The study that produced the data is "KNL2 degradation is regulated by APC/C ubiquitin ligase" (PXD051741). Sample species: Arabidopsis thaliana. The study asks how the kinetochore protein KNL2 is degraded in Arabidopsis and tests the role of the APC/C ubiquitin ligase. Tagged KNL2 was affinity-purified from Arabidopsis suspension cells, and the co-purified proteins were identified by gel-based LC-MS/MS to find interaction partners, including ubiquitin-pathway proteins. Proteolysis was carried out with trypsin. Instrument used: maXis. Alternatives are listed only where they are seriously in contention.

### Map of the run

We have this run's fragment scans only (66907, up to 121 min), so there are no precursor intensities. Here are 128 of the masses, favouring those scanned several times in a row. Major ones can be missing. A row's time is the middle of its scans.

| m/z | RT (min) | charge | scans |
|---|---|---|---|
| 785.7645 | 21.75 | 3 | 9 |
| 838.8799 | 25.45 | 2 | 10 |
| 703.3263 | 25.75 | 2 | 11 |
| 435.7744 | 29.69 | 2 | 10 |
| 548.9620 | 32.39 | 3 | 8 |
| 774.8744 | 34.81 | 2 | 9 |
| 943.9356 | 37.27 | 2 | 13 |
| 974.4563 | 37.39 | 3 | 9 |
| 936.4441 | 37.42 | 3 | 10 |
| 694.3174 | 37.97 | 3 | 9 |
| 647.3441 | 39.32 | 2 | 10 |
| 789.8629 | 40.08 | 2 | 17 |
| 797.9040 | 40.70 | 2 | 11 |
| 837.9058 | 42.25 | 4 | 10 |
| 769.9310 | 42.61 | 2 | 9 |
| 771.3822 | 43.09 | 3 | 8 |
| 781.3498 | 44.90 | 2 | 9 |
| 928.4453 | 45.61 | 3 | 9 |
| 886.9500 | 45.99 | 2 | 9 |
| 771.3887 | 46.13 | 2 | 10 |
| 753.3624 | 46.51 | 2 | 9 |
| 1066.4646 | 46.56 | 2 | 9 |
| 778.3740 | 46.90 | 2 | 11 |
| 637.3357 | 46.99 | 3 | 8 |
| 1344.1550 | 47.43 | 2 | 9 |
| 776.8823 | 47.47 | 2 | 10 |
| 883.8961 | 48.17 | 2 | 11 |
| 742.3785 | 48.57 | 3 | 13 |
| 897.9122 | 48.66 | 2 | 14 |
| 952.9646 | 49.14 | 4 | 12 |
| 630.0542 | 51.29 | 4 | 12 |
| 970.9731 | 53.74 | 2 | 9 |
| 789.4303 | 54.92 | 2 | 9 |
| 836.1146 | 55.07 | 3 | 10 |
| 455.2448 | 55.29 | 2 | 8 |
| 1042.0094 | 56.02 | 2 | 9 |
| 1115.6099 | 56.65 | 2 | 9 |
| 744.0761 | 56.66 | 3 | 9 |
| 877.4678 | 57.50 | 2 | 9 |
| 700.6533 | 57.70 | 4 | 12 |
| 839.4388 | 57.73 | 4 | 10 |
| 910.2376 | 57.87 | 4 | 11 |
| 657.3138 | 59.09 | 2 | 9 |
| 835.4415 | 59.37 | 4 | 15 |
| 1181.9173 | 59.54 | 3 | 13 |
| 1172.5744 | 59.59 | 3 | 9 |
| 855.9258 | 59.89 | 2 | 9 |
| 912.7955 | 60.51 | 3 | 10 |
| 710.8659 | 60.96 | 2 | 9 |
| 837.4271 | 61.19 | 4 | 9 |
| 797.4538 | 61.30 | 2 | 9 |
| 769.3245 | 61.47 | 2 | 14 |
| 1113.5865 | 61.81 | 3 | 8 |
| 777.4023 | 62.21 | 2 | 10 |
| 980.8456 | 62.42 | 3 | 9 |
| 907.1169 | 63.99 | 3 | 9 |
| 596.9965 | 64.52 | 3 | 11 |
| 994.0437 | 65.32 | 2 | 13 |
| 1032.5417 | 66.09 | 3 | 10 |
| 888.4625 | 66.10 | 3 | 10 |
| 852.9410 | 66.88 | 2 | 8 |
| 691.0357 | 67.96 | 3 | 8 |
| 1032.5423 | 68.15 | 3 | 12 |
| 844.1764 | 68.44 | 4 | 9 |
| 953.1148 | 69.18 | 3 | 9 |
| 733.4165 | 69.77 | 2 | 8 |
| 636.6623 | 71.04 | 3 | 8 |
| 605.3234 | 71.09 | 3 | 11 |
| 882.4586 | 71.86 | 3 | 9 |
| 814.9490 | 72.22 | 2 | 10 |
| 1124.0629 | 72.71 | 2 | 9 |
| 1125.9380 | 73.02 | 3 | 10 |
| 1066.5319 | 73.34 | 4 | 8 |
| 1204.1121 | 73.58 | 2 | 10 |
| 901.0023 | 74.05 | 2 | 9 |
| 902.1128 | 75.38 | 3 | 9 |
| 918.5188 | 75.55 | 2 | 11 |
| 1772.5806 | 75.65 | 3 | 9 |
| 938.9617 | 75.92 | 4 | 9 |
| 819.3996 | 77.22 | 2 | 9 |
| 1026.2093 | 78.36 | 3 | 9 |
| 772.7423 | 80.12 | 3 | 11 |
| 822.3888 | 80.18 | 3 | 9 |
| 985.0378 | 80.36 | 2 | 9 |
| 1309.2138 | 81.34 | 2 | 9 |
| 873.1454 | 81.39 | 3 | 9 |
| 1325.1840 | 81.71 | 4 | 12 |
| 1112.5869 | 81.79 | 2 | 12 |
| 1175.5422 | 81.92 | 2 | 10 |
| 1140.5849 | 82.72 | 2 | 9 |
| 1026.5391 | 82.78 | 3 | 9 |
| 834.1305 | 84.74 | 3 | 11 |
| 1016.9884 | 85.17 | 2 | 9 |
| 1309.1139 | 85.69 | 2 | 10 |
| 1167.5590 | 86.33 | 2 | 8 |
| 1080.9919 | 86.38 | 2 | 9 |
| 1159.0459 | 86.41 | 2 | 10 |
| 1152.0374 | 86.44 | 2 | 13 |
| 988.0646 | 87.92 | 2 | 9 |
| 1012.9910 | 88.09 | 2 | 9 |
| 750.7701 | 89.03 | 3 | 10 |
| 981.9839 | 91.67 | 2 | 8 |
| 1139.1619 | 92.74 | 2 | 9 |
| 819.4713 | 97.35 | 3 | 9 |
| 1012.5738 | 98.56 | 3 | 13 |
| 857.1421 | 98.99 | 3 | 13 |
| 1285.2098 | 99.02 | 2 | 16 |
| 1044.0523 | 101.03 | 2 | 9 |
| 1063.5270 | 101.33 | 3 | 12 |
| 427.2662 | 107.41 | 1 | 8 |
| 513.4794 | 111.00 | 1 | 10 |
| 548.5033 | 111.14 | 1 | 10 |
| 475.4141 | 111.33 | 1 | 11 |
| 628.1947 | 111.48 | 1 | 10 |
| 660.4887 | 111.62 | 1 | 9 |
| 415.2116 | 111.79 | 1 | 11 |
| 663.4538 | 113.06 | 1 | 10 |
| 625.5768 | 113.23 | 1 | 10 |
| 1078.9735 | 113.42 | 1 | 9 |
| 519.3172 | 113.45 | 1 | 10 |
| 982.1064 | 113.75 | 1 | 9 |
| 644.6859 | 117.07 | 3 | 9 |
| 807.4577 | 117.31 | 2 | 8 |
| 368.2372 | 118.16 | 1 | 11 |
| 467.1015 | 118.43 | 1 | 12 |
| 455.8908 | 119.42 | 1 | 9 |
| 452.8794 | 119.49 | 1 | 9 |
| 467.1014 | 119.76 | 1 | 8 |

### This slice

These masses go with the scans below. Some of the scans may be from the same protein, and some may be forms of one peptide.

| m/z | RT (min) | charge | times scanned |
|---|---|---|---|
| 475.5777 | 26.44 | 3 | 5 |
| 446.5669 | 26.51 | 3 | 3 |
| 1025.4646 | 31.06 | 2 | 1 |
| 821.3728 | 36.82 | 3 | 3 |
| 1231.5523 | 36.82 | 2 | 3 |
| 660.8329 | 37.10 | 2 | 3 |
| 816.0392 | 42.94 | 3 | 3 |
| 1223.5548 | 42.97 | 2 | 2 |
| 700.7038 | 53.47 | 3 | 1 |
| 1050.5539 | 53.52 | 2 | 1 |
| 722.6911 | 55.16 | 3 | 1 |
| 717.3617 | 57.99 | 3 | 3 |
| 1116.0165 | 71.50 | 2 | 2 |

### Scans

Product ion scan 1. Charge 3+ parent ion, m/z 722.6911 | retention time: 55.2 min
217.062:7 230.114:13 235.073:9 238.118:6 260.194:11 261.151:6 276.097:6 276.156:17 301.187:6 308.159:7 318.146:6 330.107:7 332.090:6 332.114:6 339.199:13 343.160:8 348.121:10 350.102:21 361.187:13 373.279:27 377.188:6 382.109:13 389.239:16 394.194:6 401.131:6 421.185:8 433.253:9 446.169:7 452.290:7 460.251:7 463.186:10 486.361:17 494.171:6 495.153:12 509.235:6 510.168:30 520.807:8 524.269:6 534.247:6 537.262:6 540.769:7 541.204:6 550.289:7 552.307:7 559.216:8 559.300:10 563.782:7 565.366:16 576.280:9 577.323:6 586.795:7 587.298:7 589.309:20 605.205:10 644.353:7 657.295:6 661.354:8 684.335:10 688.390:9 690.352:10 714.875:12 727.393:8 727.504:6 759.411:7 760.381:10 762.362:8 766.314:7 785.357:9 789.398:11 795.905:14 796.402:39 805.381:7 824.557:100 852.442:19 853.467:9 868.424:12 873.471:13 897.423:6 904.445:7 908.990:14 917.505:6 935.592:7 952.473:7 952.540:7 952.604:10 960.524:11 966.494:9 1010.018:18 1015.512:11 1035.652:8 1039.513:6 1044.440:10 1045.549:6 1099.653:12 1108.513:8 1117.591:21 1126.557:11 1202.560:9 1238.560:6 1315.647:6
Potential peptides:
1. M(ox)SDLIYRPEEEVVAELEK - very strong, 99%
Assigned peaks: 217.062 (b2-H2O), 235.073 (b2), 276.156 (y2), 332.090 (b3-H2O), 350.102 (b3), 389.239 (y3), 463.186 (b4), 576.280 (b5), 589.309 (y5), 688.390 (y6), 795.905 (y13++), 852.442 (y14++), 908.990 (y15++), 966.494 (y16++), 1010.018 (y17++), 1045.549 (y9)

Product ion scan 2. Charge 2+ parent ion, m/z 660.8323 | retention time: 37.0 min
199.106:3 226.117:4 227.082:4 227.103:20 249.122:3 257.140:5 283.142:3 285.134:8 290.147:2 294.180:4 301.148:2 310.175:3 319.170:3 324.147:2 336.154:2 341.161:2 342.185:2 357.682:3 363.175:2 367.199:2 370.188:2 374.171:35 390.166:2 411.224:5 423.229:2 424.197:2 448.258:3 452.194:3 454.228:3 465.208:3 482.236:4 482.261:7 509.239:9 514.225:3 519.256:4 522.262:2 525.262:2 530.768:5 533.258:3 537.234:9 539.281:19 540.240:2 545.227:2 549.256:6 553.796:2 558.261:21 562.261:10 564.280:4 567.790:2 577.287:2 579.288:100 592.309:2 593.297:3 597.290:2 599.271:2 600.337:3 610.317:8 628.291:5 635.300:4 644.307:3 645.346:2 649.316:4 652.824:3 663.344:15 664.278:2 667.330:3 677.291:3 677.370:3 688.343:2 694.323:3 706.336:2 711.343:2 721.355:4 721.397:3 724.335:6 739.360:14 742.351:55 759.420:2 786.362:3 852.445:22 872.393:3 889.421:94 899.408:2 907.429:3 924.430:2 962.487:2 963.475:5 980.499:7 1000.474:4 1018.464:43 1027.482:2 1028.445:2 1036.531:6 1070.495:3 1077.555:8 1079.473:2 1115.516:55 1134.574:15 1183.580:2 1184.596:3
Potential peptides:
1. WGPQLEQATYK - very strong, 99%
Assigned peaks: 310.175 (y2), 341.161 (b3), 370.188 (y6++), 411.224 (y3), 452.194 (b4-NH3), 482.236 (y8-NH3++), 482.261 (y4), 530.768 (y9-NH3++), 539.281 (y9++), 567.790 (y10++), 592.309 (y5-H2O), 593.297 (y5-NH3), 610.317 (y5), 694.323 (b6-NH3), 711.343 (b6), 721.355 (y6-H2O), 739.360 (y6), 852.445 (y7), 962.487 (y8-H2O), 963.475 (y8-NH3), 980.499 (y8), 1077.555 (y9), 1134.574 (y10)
Probable co-eluting peptide: TTPEFYPYGSR, charge 2, m/z 659.31; its peaks: 319.170 (y3), 579.288 (y5), 742.351 (y6), 889.421 (y7), 1018.464 (y8), 1115.516 (y9)

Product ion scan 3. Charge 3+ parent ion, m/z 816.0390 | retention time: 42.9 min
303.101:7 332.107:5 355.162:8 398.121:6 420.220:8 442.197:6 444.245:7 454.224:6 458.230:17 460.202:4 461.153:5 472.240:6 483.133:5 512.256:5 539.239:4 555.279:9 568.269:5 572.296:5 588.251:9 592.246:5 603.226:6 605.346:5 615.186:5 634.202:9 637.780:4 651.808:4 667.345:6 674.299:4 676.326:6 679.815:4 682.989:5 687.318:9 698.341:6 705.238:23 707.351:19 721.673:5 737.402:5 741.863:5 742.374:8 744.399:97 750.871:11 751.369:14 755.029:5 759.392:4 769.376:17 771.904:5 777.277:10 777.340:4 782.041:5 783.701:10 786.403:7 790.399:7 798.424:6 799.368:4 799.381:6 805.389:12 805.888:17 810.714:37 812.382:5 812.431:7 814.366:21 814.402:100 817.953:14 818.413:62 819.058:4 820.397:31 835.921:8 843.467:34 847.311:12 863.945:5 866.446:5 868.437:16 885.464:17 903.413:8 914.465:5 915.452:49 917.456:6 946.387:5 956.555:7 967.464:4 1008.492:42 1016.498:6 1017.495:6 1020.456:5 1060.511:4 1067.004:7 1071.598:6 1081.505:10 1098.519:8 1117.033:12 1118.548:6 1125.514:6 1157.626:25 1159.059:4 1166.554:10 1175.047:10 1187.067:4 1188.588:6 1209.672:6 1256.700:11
Potential peptides:
1. (ac)-MESDEAAAVSPQATTPSGGTGASGPK - strong, 90%
Assigned peaks: 303.101 (b2), 332.107 (internal-ESD), 458.230 (y11++), 461.153 (internal-ESDE), 634.202 (b5), 698.341 (y16-H2O++), 705.238 (b6), 707.351 (y16++), 741.863 (y17-H2O++), 750.871 (y17++), 751.369 (y17++ 13C), 835.921 (y19++), 847.311 (b8), 915.452 (y11), 946.387 (b9), 1016.498 (y12), 1017.495 (y12 13C), 1188.588 (y14)
Probable co-eluting peptide: GESVVSNLVPVQSASR, charge 2, m/z 814.93; its peaks: 420.220 (y4), 472.240 (b5), 744.399 (y7), 786.403 (b8), 843.467 (y8), 885.464 (b9), 956.555 (y9), 1157.626 (y11), 1256.700 (y12)

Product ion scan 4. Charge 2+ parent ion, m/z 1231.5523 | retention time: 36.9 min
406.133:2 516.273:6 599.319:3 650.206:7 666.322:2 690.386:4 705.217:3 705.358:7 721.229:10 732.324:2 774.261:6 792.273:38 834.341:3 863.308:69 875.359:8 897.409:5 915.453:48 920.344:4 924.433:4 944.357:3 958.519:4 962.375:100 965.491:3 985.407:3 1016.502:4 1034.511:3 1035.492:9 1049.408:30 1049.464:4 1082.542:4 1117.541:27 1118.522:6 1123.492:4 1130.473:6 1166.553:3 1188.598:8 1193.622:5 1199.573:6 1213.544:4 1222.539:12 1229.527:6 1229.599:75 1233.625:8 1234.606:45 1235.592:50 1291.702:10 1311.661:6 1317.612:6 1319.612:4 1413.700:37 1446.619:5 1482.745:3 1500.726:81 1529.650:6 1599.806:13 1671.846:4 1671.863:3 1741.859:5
Relative to scan 3, this peptide measures about 15.99 Da heavier. Shared peaks include that scan's y11, y12 and y14. Shifted by that mass: scan 3's b5 to 650.206, b6 to 721.229, b8 to 863.308, b9 to 962.375.
Potential peptides:
1. (ac)-M(ox)ESDEAAAVSPQATTPSGGTGASGPK - strong, 90%
Assigned peaks: 406.133 (b3), 516.273 (y6), 599.319 (y7-H2O), 650.206 (b5), 721.229 (b6), 774.261 (b7-H2O), 792.273 (b7), 863.308 (b8), 915.453 (y11), 944.357 (b9-H2O), 962.375 (b9), 985.407 (b10-CH4SO), 1016.502 (y12), 1049.408 (b10), 1117.541 (y13), 1188.598 (y14), 1222.539 (precursor-H2O++), 1413.700 (y16), 1446.619 (b14), 1482.745 (y17-H2O), 1500.726 (y17), 1529.650 (b15-H2O), 1599.806 (y18), 1741.859 (y20)

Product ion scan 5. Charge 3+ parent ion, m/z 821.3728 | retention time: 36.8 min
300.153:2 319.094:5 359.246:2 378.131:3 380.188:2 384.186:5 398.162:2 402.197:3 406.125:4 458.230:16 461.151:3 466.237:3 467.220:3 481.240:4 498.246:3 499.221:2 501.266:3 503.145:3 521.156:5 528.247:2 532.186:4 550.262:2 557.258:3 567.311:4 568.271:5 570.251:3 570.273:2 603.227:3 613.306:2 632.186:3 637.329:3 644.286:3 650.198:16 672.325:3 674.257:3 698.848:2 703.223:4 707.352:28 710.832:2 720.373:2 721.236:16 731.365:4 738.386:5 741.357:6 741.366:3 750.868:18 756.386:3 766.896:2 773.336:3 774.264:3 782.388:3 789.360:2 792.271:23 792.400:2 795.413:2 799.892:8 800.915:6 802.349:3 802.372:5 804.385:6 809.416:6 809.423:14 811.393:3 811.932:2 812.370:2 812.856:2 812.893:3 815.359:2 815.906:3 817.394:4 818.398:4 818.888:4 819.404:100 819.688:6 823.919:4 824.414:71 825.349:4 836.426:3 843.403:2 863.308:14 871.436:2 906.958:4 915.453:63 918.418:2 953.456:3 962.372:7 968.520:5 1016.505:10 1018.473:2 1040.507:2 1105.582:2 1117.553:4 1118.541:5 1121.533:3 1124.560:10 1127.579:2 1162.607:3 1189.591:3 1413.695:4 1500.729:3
Same neutral mass as scan 4, in a different charge state and at about the same time. The peaks in common include scan 4's b7, b8, b9, y11, y12, y13, y16 and y17.
Potential peptides:
1. (ac)-M(ox)ESDEAAAVSPQATTPSGGTGASGPK - very strong, 99%
Assigned peaks: 300.153 (internal-TTP), 319.094 (b2), 378.131 (a3), 384.186 (internal-SPQA), 402.197 (internal-QATT), 406.125 (b3), 458.230 (y11++), 461.151 (internal-ESDE), 503.145 (b4-H2O), 521.156 (b4), 632.186 (b5-H2O), 650.198 (b5), 703.223 (b6-H2O), 707.352 (y16++), 721.236 (b6), 731.365 (y9), 750.868 (y17++), 774.264 (b7-H2O), 792.271 (b7), 815.359 (precursor-H2O+++), 818.398 (y10), 863.308 (b8), 871.436 (y20++), 906.958 (y21++), 915.453 (y11), 962.372 (b9), 1016.505 (y12), 1117.553 (y13), 1413.695 (y16), 1500.729 (y17)

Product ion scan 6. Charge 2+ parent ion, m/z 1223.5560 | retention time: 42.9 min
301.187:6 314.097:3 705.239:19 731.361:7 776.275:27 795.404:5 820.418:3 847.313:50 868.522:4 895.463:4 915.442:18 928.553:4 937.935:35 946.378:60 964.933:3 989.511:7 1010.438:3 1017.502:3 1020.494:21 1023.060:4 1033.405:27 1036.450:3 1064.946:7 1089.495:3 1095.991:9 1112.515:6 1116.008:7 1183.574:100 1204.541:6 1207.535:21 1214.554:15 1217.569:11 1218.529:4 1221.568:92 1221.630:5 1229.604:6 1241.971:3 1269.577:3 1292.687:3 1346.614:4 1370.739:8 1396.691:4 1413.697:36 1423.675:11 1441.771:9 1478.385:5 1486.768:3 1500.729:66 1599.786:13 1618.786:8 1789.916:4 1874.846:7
Same neutral mass as scan 3, in a different charge state and at about the same time. Recurring here: scan 3's b6, b8, b9 and y11.
Potential peptides:
1. (ac)-MESDEAAAVSPQATTPSGGTGASGPK - strong, 90%
Assigned peaks: 301.187 (y3), 705.239 (b6), 731.361 (y9), 776.275 (b7), 847.313 (b8), 915.442 (y11), 946.378 (b9), 1033.405 (b10), 1214.554 (precursor-H2O++), 1413.697 (y16), 1500.729 (y17), 1599.786 (y18)

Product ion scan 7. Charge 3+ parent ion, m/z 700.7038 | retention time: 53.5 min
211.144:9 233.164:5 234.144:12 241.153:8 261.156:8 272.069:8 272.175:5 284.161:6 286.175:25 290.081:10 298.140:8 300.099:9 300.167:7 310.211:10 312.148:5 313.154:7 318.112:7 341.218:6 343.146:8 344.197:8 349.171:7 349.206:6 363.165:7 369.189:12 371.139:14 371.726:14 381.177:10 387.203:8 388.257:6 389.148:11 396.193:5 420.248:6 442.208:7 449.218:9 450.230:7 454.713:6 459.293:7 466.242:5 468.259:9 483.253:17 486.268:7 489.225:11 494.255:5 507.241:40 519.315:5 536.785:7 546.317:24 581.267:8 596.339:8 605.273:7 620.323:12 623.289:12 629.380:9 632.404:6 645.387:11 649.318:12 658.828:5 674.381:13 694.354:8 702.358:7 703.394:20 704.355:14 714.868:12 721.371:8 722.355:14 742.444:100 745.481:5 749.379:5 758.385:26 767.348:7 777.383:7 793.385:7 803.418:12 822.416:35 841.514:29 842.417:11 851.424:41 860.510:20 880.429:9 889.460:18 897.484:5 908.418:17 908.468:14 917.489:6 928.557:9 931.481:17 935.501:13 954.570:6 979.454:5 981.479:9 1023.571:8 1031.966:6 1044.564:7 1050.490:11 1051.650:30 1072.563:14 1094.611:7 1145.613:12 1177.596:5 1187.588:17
Potential peptides:
1. SVVLWSIQDHITTIGTDSK - very strong, 99%
Assigned peaks: 234.144 (y2), 286.175 (b3), 349.171 (y3), 369.189 (internal-LWS-H2O), 387.203 (internal-LWS), 468.259 (y9++), 486.268 (internal-VLWS), 489.225 (y5-H2O), 507.241 (y5), 536.785 (y10++), 620.323 (y6), 649.318 (y12-H2O++), 714.868 (y13++), 721.371 (y7), 749.379 (y14-H2O++), 758.385 (y14++), 822.416 (y8), 842.417 (y15-H2O++), 851.424 (y15++), 917.489 (y9-H2O), 935.501 (y9), 1072.563 (y10), 1187.588 (y11)
Probable co-eluting peptide: FIM(ox)NTVADAAPIVPVSAQLK, charge 3, m/z 701.05; its peaks: 388.257 (y3), 459.293 (y4), 645.387 (y6), 722.355 (b6), 742.444 (y7), 793.385 (b7), 841.514 (y8), 908.418 (b8), 979.454 (b9), 1050.490 (b10), 1051.650 (y10)

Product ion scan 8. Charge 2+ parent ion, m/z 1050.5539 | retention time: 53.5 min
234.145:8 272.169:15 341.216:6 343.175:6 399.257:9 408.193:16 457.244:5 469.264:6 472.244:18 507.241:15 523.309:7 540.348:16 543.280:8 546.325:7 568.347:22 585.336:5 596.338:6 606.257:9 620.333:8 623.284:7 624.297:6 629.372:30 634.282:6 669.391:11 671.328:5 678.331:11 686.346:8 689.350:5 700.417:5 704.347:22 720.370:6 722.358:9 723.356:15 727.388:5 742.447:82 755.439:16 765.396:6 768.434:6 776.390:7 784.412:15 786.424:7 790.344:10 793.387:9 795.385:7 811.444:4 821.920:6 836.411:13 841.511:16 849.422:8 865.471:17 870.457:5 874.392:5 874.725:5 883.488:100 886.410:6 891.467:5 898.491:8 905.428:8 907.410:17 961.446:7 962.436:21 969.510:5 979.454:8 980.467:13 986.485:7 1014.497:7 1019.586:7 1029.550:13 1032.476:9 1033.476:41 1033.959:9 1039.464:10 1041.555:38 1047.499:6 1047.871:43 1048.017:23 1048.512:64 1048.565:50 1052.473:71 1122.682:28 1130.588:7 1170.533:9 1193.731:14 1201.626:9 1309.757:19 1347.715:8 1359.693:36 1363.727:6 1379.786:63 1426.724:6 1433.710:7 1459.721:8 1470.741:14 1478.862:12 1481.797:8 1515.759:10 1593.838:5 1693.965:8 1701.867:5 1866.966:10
Potential peptides:
1. SVVLWSIQDHITTIGTDSK - weak, 50%
Assigned peaks: 234.145 (y2), 399.257 (b4), 507.241 (y5), 585.336 (b5), 620.333 (y6), 704.347 (y7-NH3), 1041.555 (precursor-H2O++), 1515.759 (y14), 1593.838 (b14), 1701.867 (y15), 1866.966 (b17)
Probable co-eluting peptide: FIM(ox)NTVADAAPIVPVSAQLK, charge 2, m/z 1051.07; its peaks: 408.193 (b3), 546.325 (y5), 623.284 (b5), 722.358 (b6), 742.447 (y7), 793.387 (b7), 841.511 (y8), 979.454 (b9), 1122.682 (y11), 1193.731 (y12), 1359.693 (b13), 1379.786 (y14), 1478.862 (y15)

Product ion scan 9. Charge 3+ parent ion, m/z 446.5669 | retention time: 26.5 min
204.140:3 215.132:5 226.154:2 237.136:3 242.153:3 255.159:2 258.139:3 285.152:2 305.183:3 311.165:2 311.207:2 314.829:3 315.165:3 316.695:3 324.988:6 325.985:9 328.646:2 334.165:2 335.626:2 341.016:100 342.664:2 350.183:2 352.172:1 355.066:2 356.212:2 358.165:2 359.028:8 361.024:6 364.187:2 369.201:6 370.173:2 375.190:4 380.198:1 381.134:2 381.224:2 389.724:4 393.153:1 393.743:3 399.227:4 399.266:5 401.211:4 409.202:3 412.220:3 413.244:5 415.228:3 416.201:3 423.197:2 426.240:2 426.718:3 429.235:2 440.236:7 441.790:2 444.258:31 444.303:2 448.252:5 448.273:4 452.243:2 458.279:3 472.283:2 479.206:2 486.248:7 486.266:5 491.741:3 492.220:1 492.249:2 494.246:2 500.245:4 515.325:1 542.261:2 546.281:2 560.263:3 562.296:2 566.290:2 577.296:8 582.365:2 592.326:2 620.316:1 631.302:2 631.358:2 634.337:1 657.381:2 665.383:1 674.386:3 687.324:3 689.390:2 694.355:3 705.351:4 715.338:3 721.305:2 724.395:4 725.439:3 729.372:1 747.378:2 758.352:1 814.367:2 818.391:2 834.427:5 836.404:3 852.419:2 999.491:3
Potential peptides:
1. PAGLFFQHAGHR - strong, 85%
Assigned peaks: 352.172 (y3-NH3), 369.201 (y3), 426.718 (y7++), 440.236 (y4), 458.279 (a5), 486.266 (b5), 491.741 (y8-NH3++), 500.245 (y8++), 560.263 (y5-NH3), 577.296 (y5), 705.351 (y6), 852.419 (y7), 999.491 (y8)

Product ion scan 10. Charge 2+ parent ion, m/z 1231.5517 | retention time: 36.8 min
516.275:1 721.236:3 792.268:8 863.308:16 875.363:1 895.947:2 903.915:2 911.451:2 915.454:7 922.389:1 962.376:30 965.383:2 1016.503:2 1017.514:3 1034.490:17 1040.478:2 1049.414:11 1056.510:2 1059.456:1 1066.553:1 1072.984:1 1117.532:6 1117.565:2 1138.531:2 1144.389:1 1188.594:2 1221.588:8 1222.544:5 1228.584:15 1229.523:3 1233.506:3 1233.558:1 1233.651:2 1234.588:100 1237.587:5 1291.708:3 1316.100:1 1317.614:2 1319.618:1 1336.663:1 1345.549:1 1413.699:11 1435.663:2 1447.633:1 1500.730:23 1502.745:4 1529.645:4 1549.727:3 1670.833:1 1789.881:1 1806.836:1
Same precursor as scan 4 and at about the same time. Recurring here: that scan's b9, b10, y6, y11, y12, y14, y16 and y17.
Potential peptides:
1. (ac)-M(ox)ESDEAAAVSPQATTPSGGTGASGPK - strong, 90%
Assigned peaks: 516.275 (y6), 721.236 (b6), 792.268 (b7), 863.308 (b8), 915.454 (y11), 962.376 (b9), 1016.503 (y12), 1017.514 (y12 13C), 1049.414 (b10), 1188.594 (y14), 1222.544 (precursor-H2O++), 1345.549 (b13), 1413.699 (y16), 1500.730 (y17), 1529.645 (b15-H2O), 1670.833 (y19)

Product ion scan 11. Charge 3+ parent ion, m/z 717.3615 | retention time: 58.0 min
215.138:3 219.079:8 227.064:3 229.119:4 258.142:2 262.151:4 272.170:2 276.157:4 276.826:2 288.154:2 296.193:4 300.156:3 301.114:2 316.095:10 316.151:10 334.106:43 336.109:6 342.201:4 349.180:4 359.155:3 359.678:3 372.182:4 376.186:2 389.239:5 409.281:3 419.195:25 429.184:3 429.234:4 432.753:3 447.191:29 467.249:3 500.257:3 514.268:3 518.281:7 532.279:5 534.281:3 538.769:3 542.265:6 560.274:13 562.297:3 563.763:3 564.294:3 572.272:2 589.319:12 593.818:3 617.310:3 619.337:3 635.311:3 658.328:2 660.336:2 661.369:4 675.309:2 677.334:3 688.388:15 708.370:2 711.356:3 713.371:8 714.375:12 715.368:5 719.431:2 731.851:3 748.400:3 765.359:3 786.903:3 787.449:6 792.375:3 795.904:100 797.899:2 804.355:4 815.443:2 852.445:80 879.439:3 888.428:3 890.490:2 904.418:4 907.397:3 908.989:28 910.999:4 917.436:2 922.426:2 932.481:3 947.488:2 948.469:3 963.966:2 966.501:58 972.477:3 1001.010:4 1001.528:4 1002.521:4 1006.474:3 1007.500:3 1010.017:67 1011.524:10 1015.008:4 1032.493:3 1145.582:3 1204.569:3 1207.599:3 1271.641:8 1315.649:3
Relative to scan 1, this peptide measures about 15.99 Da lighter. Shared peaks include that scan's y3, y5, y6, y13++, y14++, y15++, y16++ and y17++. Moved by the same mass: scan 1's b2 to 219.079, b3 to 334.106, b4 to 447.191.
Potential peptides:
1. MSDLIYRPEEEVVAELEK - very strong, 99%
Assigned peaks: 219.079 (b2), 229.119 (internal-DL), 258.142 (y2-H2O), 276.157 (y2), 300.156 (internal-VAE), 316.095 (b3-H2O), 316.151 (internal-SDL), 334.106 (b3), 342.201 (internal-DLI), 389.239 (y3), 419.195 (a4), 429.184 (b4-H2O), 429.234 (internal-SDLI), 447.191 (b4), 514.268 (y9-H2O++), 518.281 (y4), 532.279 (a5), 542.265 (b5-H2O), 560.274 (b5), 589.319 (y5), 688.388 (y6), 711.356 (precursor-H2O+++), 714.375 (y12++), 731.851 (b12++), 786.903 (y13-H2O++), 787.449 (y7), 795.904 (y13++), 852.445 (y14++), 879.439 (b7), 908.989 (y15++), 966.501 (y16++), 1001.010 (y17-H2O++), 1010.017 (y17++), 1271.641 (y11)

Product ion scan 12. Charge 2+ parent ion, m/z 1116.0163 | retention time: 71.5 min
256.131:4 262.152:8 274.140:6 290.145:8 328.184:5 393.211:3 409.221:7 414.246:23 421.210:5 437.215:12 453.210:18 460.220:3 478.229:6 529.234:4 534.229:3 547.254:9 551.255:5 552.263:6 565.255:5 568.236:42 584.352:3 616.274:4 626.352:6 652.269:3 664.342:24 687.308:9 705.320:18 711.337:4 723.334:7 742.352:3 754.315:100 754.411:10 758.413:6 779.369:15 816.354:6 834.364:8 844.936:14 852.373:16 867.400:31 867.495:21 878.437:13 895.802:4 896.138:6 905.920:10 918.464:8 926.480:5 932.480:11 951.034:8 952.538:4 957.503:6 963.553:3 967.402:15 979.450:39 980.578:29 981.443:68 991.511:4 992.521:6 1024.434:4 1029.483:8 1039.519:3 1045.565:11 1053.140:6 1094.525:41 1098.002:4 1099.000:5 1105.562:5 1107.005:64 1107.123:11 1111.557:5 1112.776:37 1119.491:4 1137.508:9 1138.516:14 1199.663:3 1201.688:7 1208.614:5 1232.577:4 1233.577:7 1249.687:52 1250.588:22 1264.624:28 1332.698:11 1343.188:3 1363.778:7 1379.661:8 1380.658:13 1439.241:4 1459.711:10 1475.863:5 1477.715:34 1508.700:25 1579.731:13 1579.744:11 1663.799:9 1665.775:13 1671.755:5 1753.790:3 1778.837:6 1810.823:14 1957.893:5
Potential peptides:
1. SSVFGSSAEDGLLNIWDYDR - very strong, 99%
Assigned peaks: 256.131 (b3-H2O), 274.140 (b3), 290.145 (y2), 393.211 (a4), 421.210 (b4), 453.210 (y3), 460.220 (b5-H2O), 478.229 (b5), 547.254 (b6-H2O), 565.255 (b6), 568.236 (y4), 705.320 (b8-H2O), 723.334 (b8), 754.315 (y5), 834.364 (b9-H2O), 852.373 (b9), 867.400 (y6), 905.920 (y16++), 967.402 (b10), 979.450 (y17++), 981.443 (y7), 1094.525 (y8), 1107.005 (precursor-H2O++), 1119.491 (b12-H2O), 1137.508 (b12), 1232.577 (b13-H2O), 1250.588 (b13), 1264.624 (y10), 1379.661 (y11), 1380.658 (y11 13C), 1459.711 (b15-H2O), 1477.715 (b15), 1508.700 (y12), 1579.744 (y13), 1663.799 (b16), 1753.790 (y15), 1778.837 (b17), 1810.823 (y16), 1957.893 (y17)

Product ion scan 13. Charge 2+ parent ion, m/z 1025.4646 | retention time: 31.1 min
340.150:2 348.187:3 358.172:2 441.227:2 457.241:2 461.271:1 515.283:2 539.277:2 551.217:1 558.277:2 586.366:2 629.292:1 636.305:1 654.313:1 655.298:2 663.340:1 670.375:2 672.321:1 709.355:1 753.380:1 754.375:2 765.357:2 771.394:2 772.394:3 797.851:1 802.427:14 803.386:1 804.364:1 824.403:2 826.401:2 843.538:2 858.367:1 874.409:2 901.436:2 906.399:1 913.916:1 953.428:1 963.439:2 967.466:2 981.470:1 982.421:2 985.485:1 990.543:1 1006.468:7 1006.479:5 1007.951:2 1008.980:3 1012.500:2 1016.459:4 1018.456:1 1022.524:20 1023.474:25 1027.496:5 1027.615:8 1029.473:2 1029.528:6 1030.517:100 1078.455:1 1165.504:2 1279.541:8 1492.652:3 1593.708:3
Potential peptides:
1. EVEVTNVNSDGDQSDINSK - strong, 90%
Assigned peaks: 340.150 (b3-H2O), 348.187 (y3), 461.271 (y4), 558.277 (b5), 654.313 (b6-H2O), 655.298 (b6-NH3), 663.340 (y6), 672.321 (b6), 753.380 (b7-H2O), 754.375 (b7-NH3), 771.394 (b7), 906.399 (y8), 963.439 (y9), 1016.459 (precursor-H2O++), 1078.455 (y10), 1165.504 (y11), 1279.541 (y12), 1492.652 (y14), 1593.708 (y15)

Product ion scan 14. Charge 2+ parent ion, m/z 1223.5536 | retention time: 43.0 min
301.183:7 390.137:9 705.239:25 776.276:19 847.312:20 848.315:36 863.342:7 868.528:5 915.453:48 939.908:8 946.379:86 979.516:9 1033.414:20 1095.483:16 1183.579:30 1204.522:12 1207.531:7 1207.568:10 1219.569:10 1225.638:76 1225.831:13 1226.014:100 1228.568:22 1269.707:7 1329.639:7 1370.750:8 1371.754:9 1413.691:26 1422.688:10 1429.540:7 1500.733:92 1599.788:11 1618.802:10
Same neutral mass as scan 3, at another charge and at about the same time. The peaks in common include scan 3's b6, b8, b9 and y11.
Potential peptides:
1. (ac)-MESDEAAAVSPQATTPSGGTGASGPK - strong, 90%
Assigned peaks: 301.183 (y3), 390.137 (b3), 705.239 (b6), 776.276 (b7), 847.312 (b8), 915.453 (y11), 946.379 (b9), 1033.414 (b10), 1413.691 (y16), 1500.733 (y17), 1599.788 (y18)

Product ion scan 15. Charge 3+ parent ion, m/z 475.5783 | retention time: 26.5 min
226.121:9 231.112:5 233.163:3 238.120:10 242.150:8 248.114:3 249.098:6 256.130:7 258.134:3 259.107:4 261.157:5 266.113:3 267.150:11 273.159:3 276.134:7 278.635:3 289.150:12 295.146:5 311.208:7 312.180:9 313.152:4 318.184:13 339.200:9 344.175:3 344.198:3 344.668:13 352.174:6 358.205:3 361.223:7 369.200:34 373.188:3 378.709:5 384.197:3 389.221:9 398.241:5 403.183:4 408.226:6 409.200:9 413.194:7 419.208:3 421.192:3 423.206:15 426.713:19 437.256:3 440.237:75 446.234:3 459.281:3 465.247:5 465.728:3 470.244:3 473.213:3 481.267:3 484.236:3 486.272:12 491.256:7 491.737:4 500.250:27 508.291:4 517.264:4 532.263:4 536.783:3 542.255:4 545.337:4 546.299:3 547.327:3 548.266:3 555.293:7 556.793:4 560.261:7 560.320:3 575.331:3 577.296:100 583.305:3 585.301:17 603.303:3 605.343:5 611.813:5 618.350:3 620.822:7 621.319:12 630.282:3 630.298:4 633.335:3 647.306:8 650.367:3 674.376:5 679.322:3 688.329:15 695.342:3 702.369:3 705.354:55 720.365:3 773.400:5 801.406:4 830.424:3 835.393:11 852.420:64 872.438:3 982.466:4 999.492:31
Against scan 9, this peptide measures about 87.03 Da heavier. Shared peaks include scan 9's y3, y4, y5, y6, y7, y7++, y8 and y8++.
Potential peptides:
1. SPAGLFFQHAGHR - very strong, 99%
Assigned peaks: 238.120 (b3-H2O), 242.150 (internal-AGL), 256.130 (b3), 267.150 (internal-FF-CO), 276.134 (internal-FQ), 289.150 (y5++), 295.146 (internal-FF), 312.180 (y2), 313.152 (b4), 318.184 (internal-GLF), 339.200 (internal-PAGL), 344.668 (y6-NH3++), 352.174 (y3-NH3), 369.200 (y3), 389.221 (internal-AGLF), 403.183 (internal-HAGH), 408.226 (b5-H2O), 413.194 (internal-FQH), 423.206 (y4-NH3), 426.713 (y7++), 440.237 (y4), 465.247 (internal-GLFF), 484.236 (b9-H2O++), 486.272 (internal-PAGLF), 491.737 (y8-NH3++), 500.250 (y8++), 548.266 (b11-H2O++), 555.293 (b6-H2O), 556.793 (y9++), 560.261 (internal-FFQH), 577.296 (y5), 585.301 (y10++), 620.822 (y11++), 688.329 (y6-NH3), 702.369 (b7-H2O), 705.354 (y6), 720.365 (b7), 830.424 (b8-H2O), 835.393 (y7-NH3), 852.420 (y7), 982.466 (y8-NH3), 999.492 (y8)

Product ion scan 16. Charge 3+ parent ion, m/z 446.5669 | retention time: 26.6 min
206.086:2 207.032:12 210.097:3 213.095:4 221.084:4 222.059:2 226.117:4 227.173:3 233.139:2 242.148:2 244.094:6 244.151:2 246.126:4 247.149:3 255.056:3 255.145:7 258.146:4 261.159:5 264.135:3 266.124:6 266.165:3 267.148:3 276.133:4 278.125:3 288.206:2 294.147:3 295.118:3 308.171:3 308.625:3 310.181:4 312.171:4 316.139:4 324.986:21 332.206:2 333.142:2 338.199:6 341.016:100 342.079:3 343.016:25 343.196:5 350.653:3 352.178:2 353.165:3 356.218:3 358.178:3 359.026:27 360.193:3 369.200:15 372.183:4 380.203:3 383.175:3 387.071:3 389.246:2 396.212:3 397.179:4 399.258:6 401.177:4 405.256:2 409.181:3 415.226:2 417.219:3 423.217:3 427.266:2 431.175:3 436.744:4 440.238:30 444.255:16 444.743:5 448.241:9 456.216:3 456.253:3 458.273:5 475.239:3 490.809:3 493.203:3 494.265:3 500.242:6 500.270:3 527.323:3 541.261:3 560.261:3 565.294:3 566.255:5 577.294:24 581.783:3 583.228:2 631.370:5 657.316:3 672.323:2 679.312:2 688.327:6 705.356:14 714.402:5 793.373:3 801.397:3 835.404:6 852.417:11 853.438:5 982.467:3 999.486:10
Same precursor as scan 9 and at about the same time. Recurring here: scan 9's y3, y4, y5, y6, y7, y8 and y8++.
Potential peptides:
1. PAGLFFQHAGHR - very strong, 99%
Assigned peaks: 226.117 (b3), 242.148 (internal-AGL), 266.124 (internal-HAG), 352.178 (y3-NH3), 369.200 (y3), 423.217 (y4-NH3), 440.238 (y4), 500.242 (y8++), 560.261 (y5-NH3), 577.294 (y5), 688.327 (y6-NH3), 705.356 (y6), 835.404 (y7-NH3), 852.417 (y7), 982.467 (y8-NH3), 999.486 (y8)

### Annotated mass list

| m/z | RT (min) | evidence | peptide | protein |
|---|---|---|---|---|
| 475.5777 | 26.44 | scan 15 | SPAGLFFQHAGHR | MSI4 |
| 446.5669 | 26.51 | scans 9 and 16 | PAGLFFQHAGHR | MSI4 |
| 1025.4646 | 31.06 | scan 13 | EVEVTNVNSDGDQSDINSK | CRWN1 |
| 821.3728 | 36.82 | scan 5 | (ac)-M(ox)ESDEAAAVSPQATTPSGGTGASGPK | MSI4 |
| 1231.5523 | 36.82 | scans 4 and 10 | (ac)-M(ox)ESDEAAAVSPQATTPSGGTGASGPK | MSI4 |
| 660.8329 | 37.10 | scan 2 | WGPQLEQATYK | MSI4 |
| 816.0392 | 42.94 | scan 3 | (ac)-MESDEAAAVSPQATTPSGGTGASGPK | MSI4 |
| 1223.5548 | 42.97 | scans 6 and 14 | (ac)-MESDEAAAVSPQATTPSGGTGASGPK | MSI4 |
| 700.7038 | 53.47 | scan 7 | SVVLWSIQDHITTIGTDSK | MSI4 |
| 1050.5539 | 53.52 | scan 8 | SVVLWSIQDHITTIGTDSK (only a guess) | MSI4, if the peptide is right |
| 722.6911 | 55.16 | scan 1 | M(ox)SDLIYRPEEEVVAELEK | MSI4 |
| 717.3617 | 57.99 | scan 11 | MSDLIYRPEEEVVAELEK | MSI4 |
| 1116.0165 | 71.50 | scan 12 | SSVFGSSAEDGLLNIWDYDR | MSI4 |

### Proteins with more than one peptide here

- Scans 1, 2, 3, 4, 5, 6, 7, 9, 10, 11, 12, 14, 15 and 16: 7 peptides of WD-40 repeat-containing protein MSI4 (MSI4, O22607). These scans cover residues 1-26, 96-106, 243-261, 399-418, 429-441 and 478-495 of its 507 residues. Scan 8 may belong here too.